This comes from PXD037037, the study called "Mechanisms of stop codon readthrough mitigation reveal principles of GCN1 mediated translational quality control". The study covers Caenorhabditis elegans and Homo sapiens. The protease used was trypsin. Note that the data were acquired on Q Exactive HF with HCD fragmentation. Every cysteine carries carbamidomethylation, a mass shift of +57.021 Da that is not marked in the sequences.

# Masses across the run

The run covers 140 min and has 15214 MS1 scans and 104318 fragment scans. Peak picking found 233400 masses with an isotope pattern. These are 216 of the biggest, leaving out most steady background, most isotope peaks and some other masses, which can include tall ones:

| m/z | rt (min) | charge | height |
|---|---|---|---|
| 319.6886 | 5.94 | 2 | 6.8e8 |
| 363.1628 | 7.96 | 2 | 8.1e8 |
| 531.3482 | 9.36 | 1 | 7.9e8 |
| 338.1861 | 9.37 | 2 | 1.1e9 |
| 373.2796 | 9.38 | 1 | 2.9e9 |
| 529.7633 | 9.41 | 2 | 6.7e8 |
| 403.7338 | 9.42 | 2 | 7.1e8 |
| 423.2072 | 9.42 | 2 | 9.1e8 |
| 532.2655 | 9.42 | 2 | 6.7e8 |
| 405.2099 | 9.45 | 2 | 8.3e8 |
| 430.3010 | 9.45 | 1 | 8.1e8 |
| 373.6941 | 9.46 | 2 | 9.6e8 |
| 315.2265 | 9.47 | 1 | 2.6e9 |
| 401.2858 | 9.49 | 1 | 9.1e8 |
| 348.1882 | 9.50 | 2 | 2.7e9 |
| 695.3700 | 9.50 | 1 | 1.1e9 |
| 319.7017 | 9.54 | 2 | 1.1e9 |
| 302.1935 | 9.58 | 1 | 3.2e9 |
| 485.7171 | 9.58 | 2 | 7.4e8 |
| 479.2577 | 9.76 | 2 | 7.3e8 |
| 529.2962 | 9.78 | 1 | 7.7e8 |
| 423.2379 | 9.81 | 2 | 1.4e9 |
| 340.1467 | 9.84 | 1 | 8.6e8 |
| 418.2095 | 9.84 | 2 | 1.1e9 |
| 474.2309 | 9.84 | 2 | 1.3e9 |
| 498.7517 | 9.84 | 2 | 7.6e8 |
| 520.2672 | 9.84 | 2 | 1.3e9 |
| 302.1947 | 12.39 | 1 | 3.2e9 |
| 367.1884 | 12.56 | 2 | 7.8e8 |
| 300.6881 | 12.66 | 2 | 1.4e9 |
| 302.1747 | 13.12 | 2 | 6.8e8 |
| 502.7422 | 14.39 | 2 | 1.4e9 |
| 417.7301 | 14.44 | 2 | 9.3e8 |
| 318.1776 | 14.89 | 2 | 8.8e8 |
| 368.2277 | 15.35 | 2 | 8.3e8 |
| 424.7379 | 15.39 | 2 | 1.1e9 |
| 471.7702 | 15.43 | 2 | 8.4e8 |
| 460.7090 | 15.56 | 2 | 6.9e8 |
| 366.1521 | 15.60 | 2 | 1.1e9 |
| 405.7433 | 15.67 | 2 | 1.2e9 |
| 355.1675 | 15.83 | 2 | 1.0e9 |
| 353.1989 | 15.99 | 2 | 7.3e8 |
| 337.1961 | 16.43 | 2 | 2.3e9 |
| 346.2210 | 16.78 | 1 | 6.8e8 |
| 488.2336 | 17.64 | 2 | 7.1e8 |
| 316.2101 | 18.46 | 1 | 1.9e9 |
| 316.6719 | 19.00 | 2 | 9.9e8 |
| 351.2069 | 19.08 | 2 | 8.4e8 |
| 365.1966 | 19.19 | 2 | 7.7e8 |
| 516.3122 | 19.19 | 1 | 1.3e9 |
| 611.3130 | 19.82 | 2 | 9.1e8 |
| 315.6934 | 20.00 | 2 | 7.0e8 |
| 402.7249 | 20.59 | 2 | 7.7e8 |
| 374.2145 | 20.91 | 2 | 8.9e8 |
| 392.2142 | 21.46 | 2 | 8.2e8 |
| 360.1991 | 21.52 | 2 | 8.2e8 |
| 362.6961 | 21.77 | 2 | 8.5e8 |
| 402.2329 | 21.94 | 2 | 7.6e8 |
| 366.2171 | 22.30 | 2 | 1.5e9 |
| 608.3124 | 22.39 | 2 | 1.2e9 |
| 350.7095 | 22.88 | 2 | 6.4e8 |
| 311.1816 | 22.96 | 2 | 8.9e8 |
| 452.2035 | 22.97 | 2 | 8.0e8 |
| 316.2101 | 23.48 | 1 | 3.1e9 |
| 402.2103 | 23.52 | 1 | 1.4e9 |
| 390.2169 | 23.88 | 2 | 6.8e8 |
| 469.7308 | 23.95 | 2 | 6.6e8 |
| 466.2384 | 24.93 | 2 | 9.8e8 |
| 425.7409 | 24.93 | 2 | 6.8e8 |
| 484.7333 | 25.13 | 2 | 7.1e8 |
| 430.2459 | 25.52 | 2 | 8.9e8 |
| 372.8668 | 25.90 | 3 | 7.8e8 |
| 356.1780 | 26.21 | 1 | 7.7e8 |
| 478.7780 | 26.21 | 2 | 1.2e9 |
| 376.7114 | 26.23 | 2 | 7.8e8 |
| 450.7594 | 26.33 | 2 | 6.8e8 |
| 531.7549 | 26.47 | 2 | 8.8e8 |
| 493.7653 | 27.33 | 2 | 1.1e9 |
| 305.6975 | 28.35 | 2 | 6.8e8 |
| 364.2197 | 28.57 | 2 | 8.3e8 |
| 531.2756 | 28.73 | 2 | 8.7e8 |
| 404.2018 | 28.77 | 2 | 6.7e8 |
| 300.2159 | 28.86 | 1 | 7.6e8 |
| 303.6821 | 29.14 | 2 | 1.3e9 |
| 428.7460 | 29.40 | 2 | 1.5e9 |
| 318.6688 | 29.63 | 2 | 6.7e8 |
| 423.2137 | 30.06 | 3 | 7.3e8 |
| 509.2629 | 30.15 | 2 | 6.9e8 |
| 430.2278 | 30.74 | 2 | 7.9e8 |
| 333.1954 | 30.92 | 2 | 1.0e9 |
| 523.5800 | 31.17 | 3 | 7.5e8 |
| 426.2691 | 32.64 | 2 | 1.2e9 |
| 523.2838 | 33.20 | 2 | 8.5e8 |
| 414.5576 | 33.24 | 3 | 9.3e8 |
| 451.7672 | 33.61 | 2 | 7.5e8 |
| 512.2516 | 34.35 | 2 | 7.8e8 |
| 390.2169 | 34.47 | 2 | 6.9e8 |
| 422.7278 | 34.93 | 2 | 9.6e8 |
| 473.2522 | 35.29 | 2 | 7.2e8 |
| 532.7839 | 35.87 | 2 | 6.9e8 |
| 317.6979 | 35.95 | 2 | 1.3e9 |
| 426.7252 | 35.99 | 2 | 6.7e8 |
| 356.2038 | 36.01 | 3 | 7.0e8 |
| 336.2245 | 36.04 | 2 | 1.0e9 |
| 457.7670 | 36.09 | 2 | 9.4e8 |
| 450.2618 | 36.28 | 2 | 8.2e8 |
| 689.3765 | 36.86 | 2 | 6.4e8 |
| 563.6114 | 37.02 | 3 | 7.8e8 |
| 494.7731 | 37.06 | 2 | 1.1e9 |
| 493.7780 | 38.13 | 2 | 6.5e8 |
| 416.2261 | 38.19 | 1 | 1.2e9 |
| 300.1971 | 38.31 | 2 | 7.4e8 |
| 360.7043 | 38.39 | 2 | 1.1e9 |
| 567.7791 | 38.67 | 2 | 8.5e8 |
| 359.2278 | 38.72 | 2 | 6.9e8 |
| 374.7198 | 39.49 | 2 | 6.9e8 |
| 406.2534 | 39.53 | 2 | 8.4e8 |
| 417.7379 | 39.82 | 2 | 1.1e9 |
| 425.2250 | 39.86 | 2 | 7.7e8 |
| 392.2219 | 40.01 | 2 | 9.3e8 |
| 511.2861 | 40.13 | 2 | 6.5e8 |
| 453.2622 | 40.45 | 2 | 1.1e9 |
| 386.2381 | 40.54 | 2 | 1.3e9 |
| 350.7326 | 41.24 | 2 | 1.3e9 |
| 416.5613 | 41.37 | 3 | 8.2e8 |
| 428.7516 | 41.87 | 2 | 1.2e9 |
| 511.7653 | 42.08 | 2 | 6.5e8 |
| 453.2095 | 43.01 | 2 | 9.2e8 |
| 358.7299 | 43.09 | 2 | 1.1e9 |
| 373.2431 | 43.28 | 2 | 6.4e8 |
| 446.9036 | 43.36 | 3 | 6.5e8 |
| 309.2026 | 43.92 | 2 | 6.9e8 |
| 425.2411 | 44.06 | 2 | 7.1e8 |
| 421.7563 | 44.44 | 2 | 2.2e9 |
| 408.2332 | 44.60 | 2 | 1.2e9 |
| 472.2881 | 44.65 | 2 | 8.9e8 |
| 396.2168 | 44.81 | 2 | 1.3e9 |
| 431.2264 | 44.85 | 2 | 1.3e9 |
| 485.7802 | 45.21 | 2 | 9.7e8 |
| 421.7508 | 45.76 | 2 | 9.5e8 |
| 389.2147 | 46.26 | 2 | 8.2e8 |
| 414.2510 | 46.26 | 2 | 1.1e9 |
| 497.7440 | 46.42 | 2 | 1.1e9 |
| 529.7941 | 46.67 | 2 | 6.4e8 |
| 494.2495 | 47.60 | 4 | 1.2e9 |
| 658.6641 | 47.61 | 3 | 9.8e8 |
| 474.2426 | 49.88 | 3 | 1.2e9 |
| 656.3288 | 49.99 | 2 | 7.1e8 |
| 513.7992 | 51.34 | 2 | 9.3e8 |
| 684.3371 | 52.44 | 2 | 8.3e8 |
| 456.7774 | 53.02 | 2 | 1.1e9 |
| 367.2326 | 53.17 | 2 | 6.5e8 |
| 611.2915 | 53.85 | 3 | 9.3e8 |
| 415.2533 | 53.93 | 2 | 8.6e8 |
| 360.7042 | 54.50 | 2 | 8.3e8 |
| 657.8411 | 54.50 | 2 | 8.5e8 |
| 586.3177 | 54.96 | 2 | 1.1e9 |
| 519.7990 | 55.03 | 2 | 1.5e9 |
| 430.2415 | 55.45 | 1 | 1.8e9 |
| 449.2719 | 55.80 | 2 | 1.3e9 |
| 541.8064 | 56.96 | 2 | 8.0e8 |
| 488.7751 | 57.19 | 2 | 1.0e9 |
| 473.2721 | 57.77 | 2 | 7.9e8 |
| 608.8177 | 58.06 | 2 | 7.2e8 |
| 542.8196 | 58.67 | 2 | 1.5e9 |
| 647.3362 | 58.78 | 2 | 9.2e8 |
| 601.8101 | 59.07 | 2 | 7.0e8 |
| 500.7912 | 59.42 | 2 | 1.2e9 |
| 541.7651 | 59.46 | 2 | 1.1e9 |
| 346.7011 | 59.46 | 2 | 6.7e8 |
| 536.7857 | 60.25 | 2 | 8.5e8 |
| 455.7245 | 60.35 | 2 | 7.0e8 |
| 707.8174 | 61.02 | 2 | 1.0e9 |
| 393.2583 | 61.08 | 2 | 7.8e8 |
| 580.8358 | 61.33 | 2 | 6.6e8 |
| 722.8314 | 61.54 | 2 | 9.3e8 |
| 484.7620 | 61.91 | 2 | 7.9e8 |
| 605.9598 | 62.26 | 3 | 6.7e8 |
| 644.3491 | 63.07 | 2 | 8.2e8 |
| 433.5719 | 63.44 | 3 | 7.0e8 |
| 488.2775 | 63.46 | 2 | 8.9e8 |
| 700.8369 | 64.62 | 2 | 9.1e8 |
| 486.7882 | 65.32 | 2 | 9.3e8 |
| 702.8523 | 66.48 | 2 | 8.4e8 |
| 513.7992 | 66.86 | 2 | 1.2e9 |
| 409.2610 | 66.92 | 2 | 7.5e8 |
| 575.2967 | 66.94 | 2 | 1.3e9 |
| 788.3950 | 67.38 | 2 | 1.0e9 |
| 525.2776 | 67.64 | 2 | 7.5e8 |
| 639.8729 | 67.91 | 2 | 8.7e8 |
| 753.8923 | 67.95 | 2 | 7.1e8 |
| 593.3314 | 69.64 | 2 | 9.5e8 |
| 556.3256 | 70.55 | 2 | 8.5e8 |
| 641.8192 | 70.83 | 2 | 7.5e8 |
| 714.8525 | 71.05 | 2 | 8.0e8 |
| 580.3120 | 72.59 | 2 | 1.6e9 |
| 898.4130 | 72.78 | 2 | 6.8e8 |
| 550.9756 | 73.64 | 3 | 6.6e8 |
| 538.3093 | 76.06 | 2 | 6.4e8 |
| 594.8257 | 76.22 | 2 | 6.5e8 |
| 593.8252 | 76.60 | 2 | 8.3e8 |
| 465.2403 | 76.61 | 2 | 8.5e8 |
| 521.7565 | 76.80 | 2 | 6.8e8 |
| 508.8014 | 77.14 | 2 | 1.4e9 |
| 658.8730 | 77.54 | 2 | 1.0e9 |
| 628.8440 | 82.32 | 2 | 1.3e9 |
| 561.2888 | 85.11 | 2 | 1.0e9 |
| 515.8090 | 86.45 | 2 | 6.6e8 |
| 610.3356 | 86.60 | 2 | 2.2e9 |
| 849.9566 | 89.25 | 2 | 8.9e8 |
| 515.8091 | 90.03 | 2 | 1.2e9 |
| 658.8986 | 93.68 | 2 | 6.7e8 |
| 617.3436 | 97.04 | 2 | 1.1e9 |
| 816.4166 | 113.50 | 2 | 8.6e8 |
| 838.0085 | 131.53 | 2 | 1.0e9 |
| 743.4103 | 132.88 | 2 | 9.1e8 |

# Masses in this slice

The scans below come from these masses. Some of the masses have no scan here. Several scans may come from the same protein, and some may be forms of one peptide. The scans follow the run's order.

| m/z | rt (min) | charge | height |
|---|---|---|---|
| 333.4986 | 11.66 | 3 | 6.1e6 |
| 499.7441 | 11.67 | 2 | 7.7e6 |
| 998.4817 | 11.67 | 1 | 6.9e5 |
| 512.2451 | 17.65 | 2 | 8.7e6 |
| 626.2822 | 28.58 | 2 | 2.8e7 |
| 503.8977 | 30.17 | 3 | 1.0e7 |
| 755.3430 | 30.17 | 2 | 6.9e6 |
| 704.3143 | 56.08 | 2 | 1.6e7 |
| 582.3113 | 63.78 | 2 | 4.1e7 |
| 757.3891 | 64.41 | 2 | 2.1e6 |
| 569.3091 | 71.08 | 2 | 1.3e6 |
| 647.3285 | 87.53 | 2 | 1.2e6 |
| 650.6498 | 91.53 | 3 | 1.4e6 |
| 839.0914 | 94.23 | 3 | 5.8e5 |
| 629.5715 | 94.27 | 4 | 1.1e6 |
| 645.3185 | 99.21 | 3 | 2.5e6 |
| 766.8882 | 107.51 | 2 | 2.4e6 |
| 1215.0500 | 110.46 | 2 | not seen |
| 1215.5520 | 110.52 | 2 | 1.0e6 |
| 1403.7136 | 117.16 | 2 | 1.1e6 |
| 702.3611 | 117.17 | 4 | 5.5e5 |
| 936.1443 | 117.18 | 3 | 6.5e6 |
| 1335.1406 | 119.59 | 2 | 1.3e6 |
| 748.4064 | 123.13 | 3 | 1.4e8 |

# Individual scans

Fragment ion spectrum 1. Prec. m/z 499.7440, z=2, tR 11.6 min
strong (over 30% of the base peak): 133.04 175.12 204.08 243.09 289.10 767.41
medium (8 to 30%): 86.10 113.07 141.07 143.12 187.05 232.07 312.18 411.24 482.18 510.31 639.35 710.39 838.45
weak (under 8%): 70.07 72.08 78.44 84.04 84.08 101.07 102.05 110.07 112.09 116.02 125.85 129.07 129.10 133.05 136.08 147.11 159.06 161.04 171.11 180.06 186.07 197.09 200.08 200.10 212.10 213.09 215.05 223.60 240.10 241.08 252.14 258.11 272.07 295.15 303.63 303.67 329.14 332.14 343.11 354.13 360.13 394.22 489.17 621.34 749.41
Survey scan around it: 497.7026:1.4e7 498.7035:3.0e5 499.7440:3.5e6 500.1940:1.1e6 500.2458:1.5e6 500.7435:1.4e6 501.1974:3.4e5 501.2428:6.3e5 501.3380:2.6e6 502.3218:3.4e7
Possible peptides: {"CAGAEVVHR": "very high"}
Protein: Ubiquinol-cytochrome c reductase complex assembly factor 6 (UQCC6, Q69YU5, Homo sapiens)
Assignments: 175.12 [y1] | 312.18 [y2] | 411.24 [y3] | 510.31 [y4] | 639.35 [y5] | 710.39 [y6] | 767.41 [y7] | 838.45 [y8] | 232.07 [b2] | 289.10 [b3] | 360.13 [b4] | 489.17 [b5] | 295.15 [y2-NH3] | 394.22 [y3-NH3] | 621.34 [y5-H2O] | 749.41 [y7-H2O] | 133.04 [a1] | 204.08 [a2] | 101.07 [internal AG-CO] | 129.07 [internal AG] | 200.10 [internal AGA] | 240.10 [internal GAE-H2O] | 258.11 [internal GAE] | 329.14 [internal AGAE] | 72.08 [imm(V)] | 84.04 [imm(E-H2O)] | 102.05 [imm(E)] | 110.07 [imm(H)] | 112.09 [imm(R-NH3)]

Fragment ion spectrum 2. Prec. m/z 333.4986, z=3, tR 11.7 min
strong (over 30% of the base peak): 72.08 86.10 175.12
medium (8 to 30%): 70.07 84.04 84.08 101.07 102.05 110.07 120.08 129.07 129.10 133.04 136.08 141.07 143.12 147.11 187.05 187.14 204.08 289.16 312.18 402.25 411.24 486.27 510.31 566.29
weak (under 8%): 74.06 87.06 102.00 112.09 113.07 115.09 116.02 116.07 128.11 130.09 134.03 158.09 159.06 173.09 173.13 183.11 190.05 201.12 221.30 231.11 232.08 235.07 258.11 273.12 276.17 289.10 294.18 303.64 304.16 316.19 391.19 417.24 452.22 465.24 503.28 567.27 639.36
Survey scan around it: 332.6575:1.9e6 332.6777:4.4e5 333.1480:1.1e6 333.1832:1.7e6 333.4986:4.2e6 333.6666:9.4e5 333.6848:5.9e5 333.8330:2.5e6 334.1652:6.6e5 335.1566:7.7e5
Same neutral mass as scan 1, at another charge and at about the same time. Shared peaks include scan 1's b2, b3, y1, y2, y3, y4 and y5.
Possible peptides: {"CAGAEVVHR": "very high"}
Protein: Ubiquinol-cytochrome c reductase complex assembly factor 6 (UQCC6, Q69YU5, Homo sapiens)
Assignments: 175.12 [y1] | 312.18 [y2] | 411.24 [y3] | 510.31 [y4] | 639.36 [y5] | 232.08 [b2] | 289.10 [b3] | 158.09 [y1-NH3] | 133.04 [a1] | 204.08 [a2] | 258.11 [internal GAE] | 465.24 [internal EVVH] | 72.08 [imm(V)] | 84.04 [imm(E-H2O)] | 102.05 [imm(E)] | 110.07 [imm(H)] | 112.09 [imm(R-NH3)]

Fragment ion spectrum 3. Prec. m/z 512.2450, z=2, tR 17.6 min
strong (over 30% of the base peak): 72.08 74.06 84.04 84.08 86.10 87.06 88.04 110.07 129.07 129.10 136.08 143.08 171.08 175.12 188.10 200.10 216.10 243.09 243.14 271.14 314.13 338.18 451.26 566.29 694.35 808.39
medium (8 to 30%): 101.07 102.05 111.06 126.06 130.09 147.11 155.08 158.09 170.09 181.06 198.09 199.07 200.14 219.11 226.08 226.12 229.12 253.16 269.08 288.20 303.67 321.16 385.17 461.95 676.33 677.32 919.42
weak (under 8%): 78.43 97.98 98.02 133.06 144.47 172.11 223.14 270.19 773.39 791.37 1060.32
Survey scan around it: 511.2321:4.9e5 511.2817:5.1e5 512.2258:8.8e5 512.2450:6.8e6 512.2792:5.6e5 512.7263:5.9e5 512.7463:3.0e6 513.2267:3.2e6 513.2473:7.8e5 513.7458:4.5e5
Possible peptides: {"NTNQDIYR": "very high"}
Protein: Peptidyl-prolyl cis-trans isomerase-like 4 (PPIL4, Q8WUA2, Homo sapiens)
Assignments: 175.12 [y1] | 338.18 [y2] | 451.26 [y3] | 566.29 [y4] | 694.35 [y5] | 808.39 [y6] | 216.10 [b2] | 158.09 [y1-NH3] | 321.16 [y2-NH3] | 677.32 [y5-NH3] | 791.37 [y6-NH3] | 198.09 [b2-H2O] | 199.07 [b2-NH3] | 87.06 [a1] | 188.10 [a2] | 74.06 [imm(T)] | 84.04 [imm(Q-NH3)] | 86.10 [imm(L/I)] | 88.04 [imm(D)] | 101.07 [imm(Q)] | 136.08 [imm(Y)]

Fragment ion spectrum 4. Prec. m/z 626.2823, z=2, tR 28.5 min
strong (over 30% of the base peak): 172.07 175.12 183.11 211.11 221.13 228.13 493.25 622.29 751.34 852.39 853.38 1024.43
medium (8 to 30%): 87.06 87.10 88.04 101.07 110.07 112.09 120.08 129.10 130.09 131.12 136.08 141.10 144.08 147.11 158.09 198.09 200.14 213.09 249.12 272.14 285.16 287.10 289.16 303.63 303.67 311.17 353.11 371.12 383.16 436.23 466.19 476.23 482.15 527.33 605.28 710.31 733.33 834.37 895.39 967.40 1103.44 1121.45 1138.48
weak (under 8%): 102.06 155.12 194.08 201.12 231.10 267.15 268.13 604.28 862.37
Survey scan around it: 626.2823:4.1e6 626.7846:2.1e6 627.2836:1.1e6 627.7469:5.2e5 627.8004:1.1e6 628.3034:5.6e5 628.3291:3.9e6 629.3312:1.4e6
Possible peptides: {"LNGDTEEGFNR": "very high"}
Protein: ATP-dependent RNA helicase DDX50 (DDX50, Q9BQ39, Homo sapiens)
Assignments: 175.12 [y1] | 289.16 [y2] | 436.23 [y3] | 493.25 [y4] | 622.29 [y5] | 751.34 [y6] | 852.39 [y7] | 967.40 [y8] | 1024.43 [y9] | 1138.48 [y10] | 228.13 [b2] | 285.16 [b3] | 158.09 [y1-NH3] | 272.14 [y2-NH3] | 476.23 [y4-NH3] | 604.28 [y5-H2O] | 733.33 [y6-H2O] | 834.37 [y7-H2O] | 1121.45 [y10-NH3] | 211.11 [b2-NH3] | 267.15 [b3-H2O] | 268.13 [b3-NH3] | 383.16 [b4-NH3] | 200.14 [a2] | 144.08 [internal NG-CO] | 172.07 [internal NG] | 213.09 [internal TE-H2O] | 231.10 [internal TE] | 287.10 [internal NGD] | 87.06 [imm(N)] | 88.04 [imm(D)] | 102.06 [imm(E)] | 112.09 [imm(R-NH3)] | 120.08 [imm(F)]

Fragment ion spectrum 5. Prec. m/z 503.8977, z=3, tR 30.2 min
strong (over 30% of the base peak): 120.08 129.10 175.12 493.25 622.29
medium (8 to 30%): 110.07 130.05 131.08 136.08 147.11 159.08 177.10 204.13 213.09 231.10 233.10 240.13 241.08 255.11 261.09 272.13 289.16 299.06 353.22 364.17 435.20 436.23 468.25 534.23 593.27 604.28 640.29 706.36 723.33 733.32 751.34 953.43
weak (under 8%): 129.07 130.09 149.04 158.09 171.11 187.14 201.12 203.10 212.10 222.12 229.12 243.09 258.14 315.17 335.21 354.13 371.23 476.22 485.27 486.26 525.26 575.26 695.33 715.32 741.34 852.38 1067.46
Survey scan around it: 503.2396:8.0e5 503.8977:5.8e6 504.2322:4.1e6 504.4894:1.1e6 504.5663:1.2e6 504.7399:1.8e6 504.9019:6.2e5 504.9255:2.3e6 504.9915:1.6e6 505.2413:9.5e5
Compared with scan 4, this peptide measures about 258.12 Da heavier. The peaks in common include that scan's y1, y2, y3, y4, y5, y6 and y7.
Possible peptides: {"EKLN[Deamidated]GDTEEGFNR": "very high"}
Protein: ATP-dependent RNA helicase DDX50 (DDX50, Q9BQ39, Homo sapiens)
Assignments: 175.12 [y1] | 289.16 [y2] | 436.23 [y3] | 493.25 [y4] | 622.29 [y5] | 751.34 [y6] | 852.38 [y7] | 258.14 [b2] | 371.23 [b3] | 158.09 [y1-NH3] | 272.13 [y2-NH3] | 476.22 [y4-NH3] | 604.28 [y5-H2O] | 733.32 [y6-H2O] | 240.13 [b2-H2O] | 353.22 [b3-H2O] | 468.25 [b4-H2O] | 525.26 [b5-H2O] | 640.29 [b6-H2O] | 741.34 [b7-H2O] | 201.12 [internal LN[Deamidated]-CO] | 203.10 [internal TE-CO] | 213.09 [internal TE-H2O] | 229.12 [internal LN[Deamidated]] | 231.10 [internal TE] | 120.08 [imm(F)]

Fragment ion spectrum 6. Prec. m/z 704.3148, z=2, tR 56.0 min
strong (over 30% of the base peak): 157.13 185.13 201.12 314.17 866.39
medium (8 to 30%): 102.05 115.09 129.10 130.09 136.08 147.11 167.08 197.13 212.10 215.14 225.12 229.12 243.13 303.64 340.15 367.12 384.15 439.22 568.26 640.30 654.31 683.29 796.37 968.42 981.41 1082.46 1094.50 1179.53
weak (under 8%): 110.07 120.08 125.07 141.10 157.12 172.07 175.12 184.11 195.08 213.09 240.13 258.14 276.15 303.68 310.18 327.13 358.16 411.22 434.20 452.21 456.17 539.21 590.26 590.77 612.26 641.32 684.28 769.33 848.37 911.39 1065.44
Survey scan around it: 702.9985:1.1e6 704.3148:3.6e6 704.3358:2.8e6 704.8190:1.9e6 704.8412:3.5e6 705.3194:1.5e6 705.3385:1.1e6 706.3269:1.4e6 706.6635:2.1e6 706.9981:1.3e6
Possible peptides: {"DLPNGDIDEYEK": "very high"}
Protein: ATP-dependent RNA helicase DDX50 (DDX50, Q9BQ39, Homo sapiens)
Assignments: 147.11 [y1] | 276.15 [y2] | 439.22 [y3] | 568.26 [y4] | 683.29 [y5] | 796.37 [y6] | 911.39 [y7] | 968.42 [y8] | 1082.46 [y9] | 1179.53 [y10] | 590.26 [y10++] | 229.12 [b2] | 612.26 [b6] | 129.10 [y1-H2O] | 130.09 [y1-NH3] | 258.14 [y2-H2O] | 1065.44 [y9-NH3] | 201.12 [a2] | 340.15 [internal IDE-H2O] | 358.16 [internal IDE] | 384.15 [internal PNGD] | 102.05 [imm(E)] | 136.08 [imm(Y)]
Further peaks fit a co-eluting peptide: ALELDPDNETYK (2+), giving 185.13 [b2] | 310.18 [y2] | 314.17 [b3] | 411.22 [y3] | 654.31 [y5] | 769.33 [y6] | 866.39 [y7] | 981.41 [y8] | 1094.50 [y9]

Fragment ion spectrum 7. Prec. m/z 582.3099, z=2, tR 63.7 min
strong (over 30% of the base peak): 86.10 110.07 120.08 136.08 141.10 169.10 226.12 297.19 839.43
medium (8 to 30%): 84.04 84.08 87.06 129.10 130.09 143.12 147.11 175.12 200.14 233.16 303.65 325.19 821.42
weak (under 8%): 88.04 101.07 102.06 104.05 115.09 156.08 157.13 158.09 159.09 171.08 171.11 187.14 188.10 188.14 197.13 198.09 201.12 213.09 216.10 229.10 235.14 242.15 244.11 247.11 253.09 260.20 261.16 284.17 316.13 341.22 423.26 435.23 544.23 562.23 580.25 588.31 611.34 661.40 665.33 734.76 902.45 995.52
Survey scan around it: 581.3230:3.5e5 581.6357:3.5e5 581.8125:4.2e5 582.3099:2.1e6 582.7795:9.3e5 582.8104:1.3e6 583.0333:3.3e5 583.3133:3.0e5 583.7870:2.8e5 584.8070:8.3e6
Possible peptides: {"PAGVPMSTYLK": "very high"}
Protein: Ubiquinol-cytochrome c reductase complex assembly factor 6 (UQCC6, Q69YU5, Homo sapiens)
Assignments: 147.11 [y1] | 260.20 [y2] | 423.26 [y3] | 611.34 [y5] | 839.43 [y7] | 995.52 [y9] | 169.10 [b2] | 226.12 [b3] | 325.19 [b4] | 129.10 [y1-H2O] | 130.09 [y1-NH3] | 821.42 [y7-H2O] | 141.10 [a2] | 297.19 [a4] | 197.13 [internal VP] | 229.10 [internal PM] | 316.13 [internal PMS] | 84.08 [imm(K-NH3)] | 86.10 [imm(L/I)] | 104.05 [imm(M)] | 136.08 [imm(Y)]

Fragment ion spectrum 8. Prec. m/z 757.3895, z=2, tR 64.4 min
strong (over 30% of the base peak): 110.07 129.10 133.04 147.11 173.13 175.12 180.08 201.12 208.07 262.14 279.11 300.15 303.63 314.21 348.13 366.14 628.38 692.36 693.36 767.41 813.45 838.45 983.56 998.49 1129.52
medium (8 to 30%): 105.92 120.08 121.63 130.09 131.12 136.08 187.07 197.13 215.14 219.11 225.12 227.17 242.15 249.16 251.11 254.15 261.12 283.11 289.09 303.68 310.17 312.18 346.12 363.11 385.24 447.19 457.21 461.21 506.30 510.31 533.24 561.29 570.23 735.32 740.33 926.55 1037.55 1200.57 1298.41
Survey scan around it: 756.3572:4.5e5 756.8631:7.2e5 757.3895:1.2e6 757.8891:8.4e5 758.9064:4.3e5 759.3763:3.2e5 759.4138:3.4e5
Against scan 2, this peptide measures about 515.29 Da heavier. The peaks in common include scan 2's y1, y2 and y4.
Possible peptides: {"SLLAMCAGAEVVHR": "high"}
Protein: Ubiquinol-cytochrome c reductase complex assembly factor 6 (UQCC6, Q69YU5, Homo sapiens)
Assignments: 175.12 [y1] | 312.18 [y2] | 510.31 [y4] | 767.41 [y7] | 838.45 [y8] | 998.49 [y9] | 1129.52 [y10] | 1200.57 [y11] | 201.12 [b2] | 314.21 [b3] | 385.24 [b4] | 693.36 [y6-NH3] | 173.13 [a2] | 289.09 [internal CAG] | 300.15 [internal AEV] | 363.11 [internal AMC] | 110.07 [imm(H)] | 133.04 [imm(C(cam))]

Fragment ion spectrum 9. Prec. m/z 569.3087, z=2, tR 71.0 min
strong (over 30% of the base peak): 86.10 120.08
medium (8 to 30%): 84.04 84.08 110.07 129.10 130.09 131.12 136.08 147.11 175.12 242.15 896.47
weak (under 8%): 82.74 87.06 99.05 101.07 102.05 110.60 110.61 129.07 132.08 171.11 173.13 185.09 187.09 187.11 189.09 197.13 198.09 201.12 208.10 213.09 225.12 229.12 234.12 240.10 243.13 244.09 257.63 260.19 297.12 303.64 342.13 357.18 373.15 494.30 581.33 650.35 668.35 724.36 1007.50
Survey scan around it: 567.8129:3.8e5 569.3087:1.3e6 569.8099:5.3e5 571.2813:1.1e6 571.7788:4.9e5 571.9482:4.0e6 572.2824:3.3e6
Possible peptides: {"LQDLSSSFLK": "very high"}
Protein: Nucleolar protein 9 (NOP9, Q86U38, Homo sapiens)
Assignments: 147.11 [y1] | 260.19 [y2] | 494.30 [y4] | 581.33 [y5] | 668.35 [y6] | 896.47 [y8] | 242.15 [b2] | 357.18 [b3] | 129.10 [y1-H2O] | 130.09 [y1-NH3] | 650.35 [y6-H2O] | 1007.50 [y9-NH3] | 225.12 [b2-NH3] | 173.13 [internal LS-CO] | 201.12 [internal LS] | 229.12 [internal DL] | 244.09 [internal QD] | 84.04 [imm(Q-NH3)] | 84.08 [imm(K-NH3)] | 86.10 [imm(L/I)] | 101.07 [imm(Q)] | 120.08 [imm(F)]

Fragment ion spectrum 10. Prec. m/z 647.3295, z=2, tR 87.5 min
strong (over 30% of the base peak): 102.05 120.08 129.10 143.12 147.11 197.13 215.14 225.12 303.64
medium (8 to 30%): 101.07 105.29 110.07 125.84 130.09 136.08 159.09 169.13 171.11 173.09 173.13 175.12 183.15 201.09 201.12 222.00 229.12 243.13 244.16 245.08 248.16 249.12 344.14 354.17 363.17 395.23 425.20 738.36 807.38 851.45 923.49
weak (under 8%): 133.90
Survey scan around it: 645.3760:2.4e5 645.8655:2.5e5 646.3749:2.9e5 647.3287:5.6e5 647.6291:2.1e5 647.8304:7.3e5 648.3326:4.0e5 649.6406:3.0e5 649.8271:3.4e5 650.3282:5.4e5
Possible peptides: {"ELEALDEVFTK": "high"}
Protein: Neudesin (NENF, Q9UMX5, Homo sapiens)
Assignments: 147.11 [y1] | 248.16 [y2] | 395.23 [y3] | 738.36 [y6] | 851.45 [y7] | 243.13 [b2] | 129.10 [y1-H2O] | 130.09 [y1-NH3] | 225.12 [b2-H2O] | 354.17 [b3-H2O] | 425.20 [b4-H2O] | 102.05 [a1] | 215.14 [a2] | 173.09 [internal EA-CO] | 201.09 [internal EA] | 201.12 [internal LD-CO] | 229.12 [internal LD] | 245.08 [internal DE] | 249.12 [internal FT] | 344.14 [internal DEV] | 120.08 [imm(F)]

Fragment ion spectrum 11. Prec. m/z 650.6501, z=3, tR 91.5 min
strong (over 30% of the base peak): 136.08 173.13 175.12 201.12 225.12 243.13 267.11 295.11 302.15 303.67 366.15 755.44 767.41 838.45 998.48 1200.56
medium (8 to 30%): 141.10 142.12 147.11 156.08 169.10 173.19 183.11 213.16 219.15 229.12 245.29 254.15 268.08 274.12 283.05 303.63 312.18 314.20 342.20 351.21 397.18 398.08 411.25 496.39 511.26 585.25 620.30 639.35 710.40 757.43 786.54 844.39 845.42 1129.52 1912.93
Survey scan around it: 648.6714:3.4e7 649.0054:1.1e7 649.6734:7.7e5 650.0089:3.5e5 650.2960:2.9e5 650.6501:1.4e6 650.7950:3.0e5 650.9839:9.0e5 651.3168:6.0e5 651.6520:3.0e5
Compared with scan 8, the neutral mass is about 436.16 Da heavier. The peaks in common include scan 8's y1, y2, y7, y8, y9, y10 and y11.
Possible peptides: {"M[Oxidation]FAASLLAMCAGAEVVHR": "very high"}
Protein: Ubiquinol-cytochrome c reductase complex assembly factor 6 (UQCC6, Q69YU5, Homo sapiens)
Assignments: 175.12 [y1] | 312.18 [y2] | 411.25 [y3] | 639.35 [y5] | 710.40 [y6] | 767.41 [y7] | 838.45 [y8] | 998.48 [y9] | 1129.52 [y10] | 1200.56 [y11] | 295.11 [b2] | 366.15 [b3] | 302.15 [b3-CH4SO] | 757.43 [b8-CH4SO] | 267.11 [a2] | 173.13 [internal SL-CO] | 183.11 [internal SL-H2O] | 201.12 [internal SL] | 229.12 [internal EV]

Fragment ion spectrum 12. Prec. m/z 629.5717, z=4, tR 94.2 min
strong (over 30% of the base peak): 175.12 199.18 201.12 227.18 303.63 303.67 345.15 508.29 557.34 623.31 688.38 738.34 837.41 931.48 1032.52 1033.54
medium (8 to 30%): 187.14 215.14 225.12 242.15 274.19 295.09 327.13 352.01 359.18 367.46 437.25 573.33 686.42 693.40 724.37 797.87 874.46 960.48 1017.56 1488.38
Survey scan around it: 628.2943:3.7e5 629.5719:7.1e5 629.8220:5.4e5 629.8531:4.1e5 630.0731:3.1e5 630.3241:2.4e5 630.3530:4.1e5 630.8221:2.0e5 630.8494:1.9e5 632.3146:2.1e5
Possible peptides: {"IIHTDIKPENILMCVDDAYVR": "high"}
Protein: SRSF protein kinase 2 (SRPK2, P78362, Homo sapiens)
Assignments: 175.12 [y1] | 274.19 [y2] | 437.25 [y3] | 508.29 [y4] | 623.31 [y5] | 738.34 [y6] | 837.41 [y7] | 227.18 [b2] | 693.40 [b6] | 199.18 [a2]

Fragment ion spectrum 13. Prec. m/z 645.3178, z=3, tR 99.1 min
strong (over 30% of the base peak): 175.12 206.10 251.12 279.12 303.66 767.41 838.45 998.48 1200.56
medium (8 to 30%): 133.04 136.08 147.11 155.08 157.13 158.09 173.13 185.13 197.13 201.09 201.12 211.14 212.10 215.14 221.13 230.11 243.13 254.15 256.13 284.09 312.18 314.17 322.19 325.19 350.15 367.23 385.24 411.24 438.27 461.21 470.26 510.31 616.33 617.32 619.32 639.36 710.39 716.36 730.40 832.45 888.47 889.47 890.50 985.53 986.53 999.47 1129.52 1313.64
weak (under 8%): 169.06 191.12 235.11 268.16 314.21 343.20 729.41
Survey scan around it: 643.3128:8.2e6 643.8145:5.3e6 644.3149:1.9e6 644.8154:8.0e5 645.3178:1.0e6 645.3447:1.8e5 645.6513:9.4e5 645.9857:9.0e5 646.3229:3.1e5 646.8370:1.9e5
Compared with scan 11, the neutral mass is about 16.00 Da lighter. Shared peaks include scan 11's y3, y5, y6, y7, y8, y9, y10 and y11. Moved by the same mass: that scan's b2 to 279.12, b3 to 350.15.
Possible peptides: {"MFAASLLAMCAGAEVVHR": "very high"}
Protein: Ubiquinol-cytochrome c reductase complex assembly factor 6 (UQCC6, Q69YU5, Homo sapiens)
Assignments: 175.12 [y1] | 312.18 [y2] | 411.24 [y3] | 510.31 [y4] | 639.36 [y5] | 710.39 [y6] | 767.41 [y7] | 838.45 [y8] | 998.48 [y9] | 1129.52 [y10] | 1200.56 [y11] | 1313.64 [y12] | 279.12 [b2] | 350.15 [b3] | 158.09 [y1-NH3] | 251.12 [a2] | 157.13 [internal LA-CO] | 173.13 [internal SL-CO] | 185.13 [internal LA] | 201.09 [internal AE] | 201.12 [internal SL] | 212.10 [internal AAS-H2O] | 230.11 [internal AAS] | 314.21 [internal SLL] | 343.20 [internal AASL] | 385.24 [internal ASLL] | 133.04 [imm(C(cam))]

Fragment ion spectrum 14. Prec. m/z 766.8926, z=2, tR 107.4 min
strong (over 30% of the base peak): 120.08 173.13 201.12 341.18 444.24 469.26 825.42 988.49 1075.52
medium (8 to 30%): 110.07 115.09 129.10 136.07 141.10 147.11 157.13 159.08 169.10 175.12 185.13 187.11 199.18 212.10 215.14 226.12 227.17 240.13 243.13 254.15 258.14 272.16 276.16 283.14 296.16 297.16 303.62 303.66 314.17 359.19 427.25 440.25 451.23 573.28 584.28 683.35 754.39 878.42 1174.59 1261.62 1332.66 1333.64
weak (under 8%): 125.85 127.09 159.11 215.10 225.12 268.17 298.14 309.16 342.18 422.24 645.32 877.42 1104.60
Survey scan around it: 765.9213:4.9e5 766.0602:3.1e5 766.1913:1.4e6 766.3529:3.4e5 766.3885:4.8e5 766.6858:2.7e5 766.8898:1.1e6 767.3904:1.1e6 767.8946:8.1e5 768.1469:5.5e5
Possible peptides: {"SLASVSYAAVDFFR": "very high"}
Protein: ATP-dependent RNA helicase DDX50 (DDX50, Q9BQ39, Homo sapiens)
Assignments: 175.12 [y1] | 469.26 [y3] | 584.28 [y4] | 683.35 [y5] | 754.39 [y6] | 825.42 [y7] | 988.49 [y8] | 1075.52 [y9] | 1174.59 [y10] | 1261.62 [y11] | 1332.66 [y12] | 201.12 [b2] | 272.16 [b3] | 359.19 [b4] | 254.15 [b3-H2O] | 341.18 [b4-H2O] | 440.25 [b5-H2O] | 173.13 [a2] | 157.13 [internal LA-CO] | 159.08 [internal AS] | 159.11 [internal SV-CO] | 169.10 [internal SV-H2O] | 185.13 [internal LA] | 187.11 [internal SV] | 215.10 [internal VD] | 240.13 [internal ASV-H2O] | 258.14 [internal ASV] | 120.08 [imm(F)] | 136.07 [imm(Y)]

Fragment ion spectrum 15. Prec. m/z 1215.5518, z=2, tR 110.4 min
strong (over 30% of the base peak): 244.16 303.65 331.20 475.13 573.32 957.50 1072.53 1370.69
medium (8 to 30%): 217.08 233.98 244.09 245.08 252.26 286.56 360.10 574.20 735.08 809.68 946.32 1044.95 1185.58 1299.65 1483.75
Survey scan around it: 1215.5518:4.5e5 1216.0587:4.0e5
Possible peptides: {"DEDDVDQELANIDPTWIESPK with an M+1 precursor": "very high"}
Protein: SRSF protein kinase 2 (SRPK2, P78362, Homo sapiens)
Assignments: 244.16 [y2] | 331.20 [y3] | 573.32 [y5] | 957.50 [y8] | 1072.53 [y9] | 1299.65 [y11] | 1370.69 [y12] | 1483.75 [y13] | 245.08 [b2] | 360.10 [b3] | 475.13 [b4] | 574.20 [b5] | 946.32 [b8] | 217.08 [a2] | 244.09 [internal DQ]

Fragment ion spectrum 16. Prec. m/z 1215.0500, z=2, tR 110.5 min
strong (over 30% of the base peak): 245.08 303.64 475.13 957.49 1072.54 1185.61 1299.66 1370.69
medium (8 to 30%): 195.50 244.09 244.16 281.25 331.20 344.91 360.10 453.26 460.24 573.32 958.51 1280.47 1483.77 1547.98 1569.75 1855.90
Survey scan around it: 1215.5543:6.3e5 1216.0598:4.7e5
Possible peptides: {"DEDDVDQELANIDPTWIESPK": "very high"}
Protein: SRSF protein kinase 2 (SRPK2, P78362, Homo sapiens)
Assignments: 244.16 [y2] | 331.20 [y3] | 460.24 [y4] | 573.32 [y5] | 957.49 [y8] | 1072.54 [y9] | 1185.61 [y10] | 1299.66 [y11] | 1370.69 [y12] | 1483.77 [y13] | 1855.90 [y16] | 245.08 [b2] | 360.10 [b3] | 475.13 [b4] | 244.09 [internal DQ]

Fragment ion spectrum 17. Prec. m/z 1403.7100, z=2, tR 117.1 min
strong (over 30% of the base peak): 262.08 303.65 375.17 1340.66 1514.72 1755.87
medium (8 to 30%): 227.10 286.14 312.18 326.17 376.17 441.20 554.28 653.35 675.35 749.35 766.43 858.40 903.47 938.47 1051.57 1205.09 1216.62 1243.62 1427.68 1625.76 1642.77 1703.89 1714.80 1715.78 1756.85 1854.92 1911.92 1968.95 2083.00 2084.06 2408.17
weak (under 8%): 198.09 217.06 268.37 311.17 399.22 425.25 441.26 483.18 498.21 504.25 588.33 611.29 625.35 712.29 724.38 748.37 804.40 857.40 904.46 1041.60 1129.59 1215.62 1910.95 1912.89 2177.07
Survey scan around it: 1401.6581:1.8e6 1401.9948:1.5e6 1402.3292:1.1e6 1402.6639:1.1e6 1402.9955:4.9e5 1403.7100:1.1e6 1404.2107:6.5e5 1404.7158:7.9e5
Possible peptides: {"GLDIPEVDLVIQSSPPQDVESYIHR": "very high"}
Protein: ATP-dependent RNA helicase DDX50 (DDX50, Q9BQ39, Homo sapiens)
Assignments: 312.18 [y2] | 588.33 [y4] | 675.35 [y5] | 804.40 [y6] | 903.47 [y7] | 1243.62 [y10] | 1340.66 [y11] | 1427.68 [y12] | 1514.72 [y13] | 1642.77 [y14] | 1755.87 [y15] | 1854.92 [y16] | 2408.17 [y21] | 286.14 [b3] | 399.22 [b4] | 724.38 [b7] | 1051.57 [b10] | 749.35 [y13-NH3++] | 1625.76 [y14-NH3] | 227.10 [internal PE] | 326.17 [internal DIP] | 441.20 [internal PEVD] | 554.28 [internal PEVDL] | 653.35 [internal PEVDLV]

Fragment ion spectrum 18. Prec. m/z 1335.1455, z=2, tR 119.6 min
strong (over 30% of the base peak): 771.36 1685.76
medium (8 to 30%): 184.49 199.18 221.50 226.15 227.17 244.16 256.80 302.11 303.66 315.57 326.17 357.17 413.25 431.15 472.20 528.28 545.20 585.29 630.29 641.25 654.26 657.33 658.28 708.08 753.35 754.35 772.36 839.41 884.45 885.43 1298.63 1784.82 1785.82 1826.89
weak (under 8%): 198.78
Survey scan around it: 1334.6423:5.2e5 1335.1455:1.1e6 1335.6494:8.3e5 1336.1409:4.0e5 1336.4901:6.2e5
Possible peptides: {"ILNEDGSPNLDFKPEDQPHFDIK with an M+1 precursor": "low", "DNLELPSAEHQAIESSQASVETWK": "very low"}
The evidence is split between these peptides.
Protein: Neudesin (NENF, Q9UMX5, Homo sapiens), if the peptide is right
Assignments under the best match: 884.45 [y7] | 227.17 [b2] | 585.29 [b5] | 1784.82 [b16] | 199.18 [a2] | 1785.82 [b16 M+1]

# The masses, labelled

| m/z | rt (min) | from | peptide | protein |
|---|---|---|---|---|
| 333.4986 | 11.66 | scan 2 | CAGAEVVHR | UQCC6 |
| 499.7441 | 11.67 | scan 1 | CAGAEVVHR | UQCC6 |
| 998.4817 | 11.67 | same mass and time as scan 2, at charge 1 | CAGAEVVHR | UQCC6 |
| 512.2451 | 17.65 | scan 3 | NTNQDIYR | PPIL4 |
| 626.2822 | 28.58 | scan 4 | LNGDTEEGFNR | DDX50 |
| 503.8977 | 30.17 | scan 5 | EKLN[Deamidated]GDTEEGFNR | DDX50 |
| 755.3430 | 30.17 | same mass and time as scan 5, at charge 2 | EKLN[Deamidated]GDTEEGFNR | DDX50 |
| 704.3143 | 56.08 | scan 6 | DLPNGDIDEYEK | DDX50 |
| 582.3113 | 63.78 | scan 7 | PAGVPMSTYLK | UQCC6 |
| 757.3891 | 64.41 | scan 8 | SLLAMCAGAEVVHR | UQCC6 |
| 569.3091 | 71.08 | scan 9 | LQDLSSSFLK | NOP9 |
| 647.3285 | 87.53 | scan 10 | ELEALDEVFTK | NENF |
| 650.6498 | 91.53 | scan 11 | M[Oxidation]FAASLLAMCAGAEVVHR | UQCC6 |
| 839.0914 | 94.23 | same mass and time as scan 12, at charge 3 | IIHTDIKPENILMCVDDAYVR | SRPK2 |
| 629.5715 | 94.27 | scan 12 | IIHTDIKPENILMCVDDAYVR | SRPK2 |
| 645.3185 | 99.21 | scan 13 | MFAASLLAMCAGAEVVHR | UQCC6 |
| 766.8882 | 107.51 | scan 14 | SLASVSYAAVDFFR | DDX50 |
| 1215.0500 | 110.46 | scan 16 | DEDDVDQELANIDPTWIESPK | SRPK2 |
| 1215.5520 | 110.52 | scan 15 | DEDDVDQELANIDPTWIESPK with an M+1 precursor | SRPK2 |
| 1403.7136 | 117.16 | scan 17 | GLDIPEVDLVIQSSPPQDVESYIHR | DDX50 |
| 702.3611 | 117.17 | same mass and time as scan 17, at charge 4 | GLDIPEVDLVIQSSPPQDVESYIHR | DDX50 |
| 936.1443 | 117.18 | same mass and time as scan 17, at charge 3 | GLDIPEVDLVIQSSPPQDVESYIHR | DDX50 |
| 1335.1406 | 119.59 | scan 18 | ILNEDGSPNLDFKPEDQPHFDIK with an M+1 precursor (uncertain) | NENF, if the peptide is right |
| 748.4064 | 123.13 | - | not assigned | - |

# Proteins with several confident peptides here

- Scans 1, 2, 7, 8, 11 and 13: 4 peptides of Ubiquinol-cytochrome c reductase complex assembly factor 6 (UQCC6, Q69YU5, Homo sapiens). These scans cover residues 2-30 of its 71 residues.
- Scans 4, 5, 6, 14 and 17: 5 peptides of ATP-dependent RNA helicase DDX50 (DDX50, Q9BQ39, Homo sapiens). These scans cover residues 68-80, 95-106, 451-475 and 533-546 of its 737 residues.
- Scans 12, 15 and 16: 2 peptides of SRSF protein kinase 2 (SRPK2, P78362, Homo sapiens). These scans cover residues 210-230 and 362-382 of its 688 residues.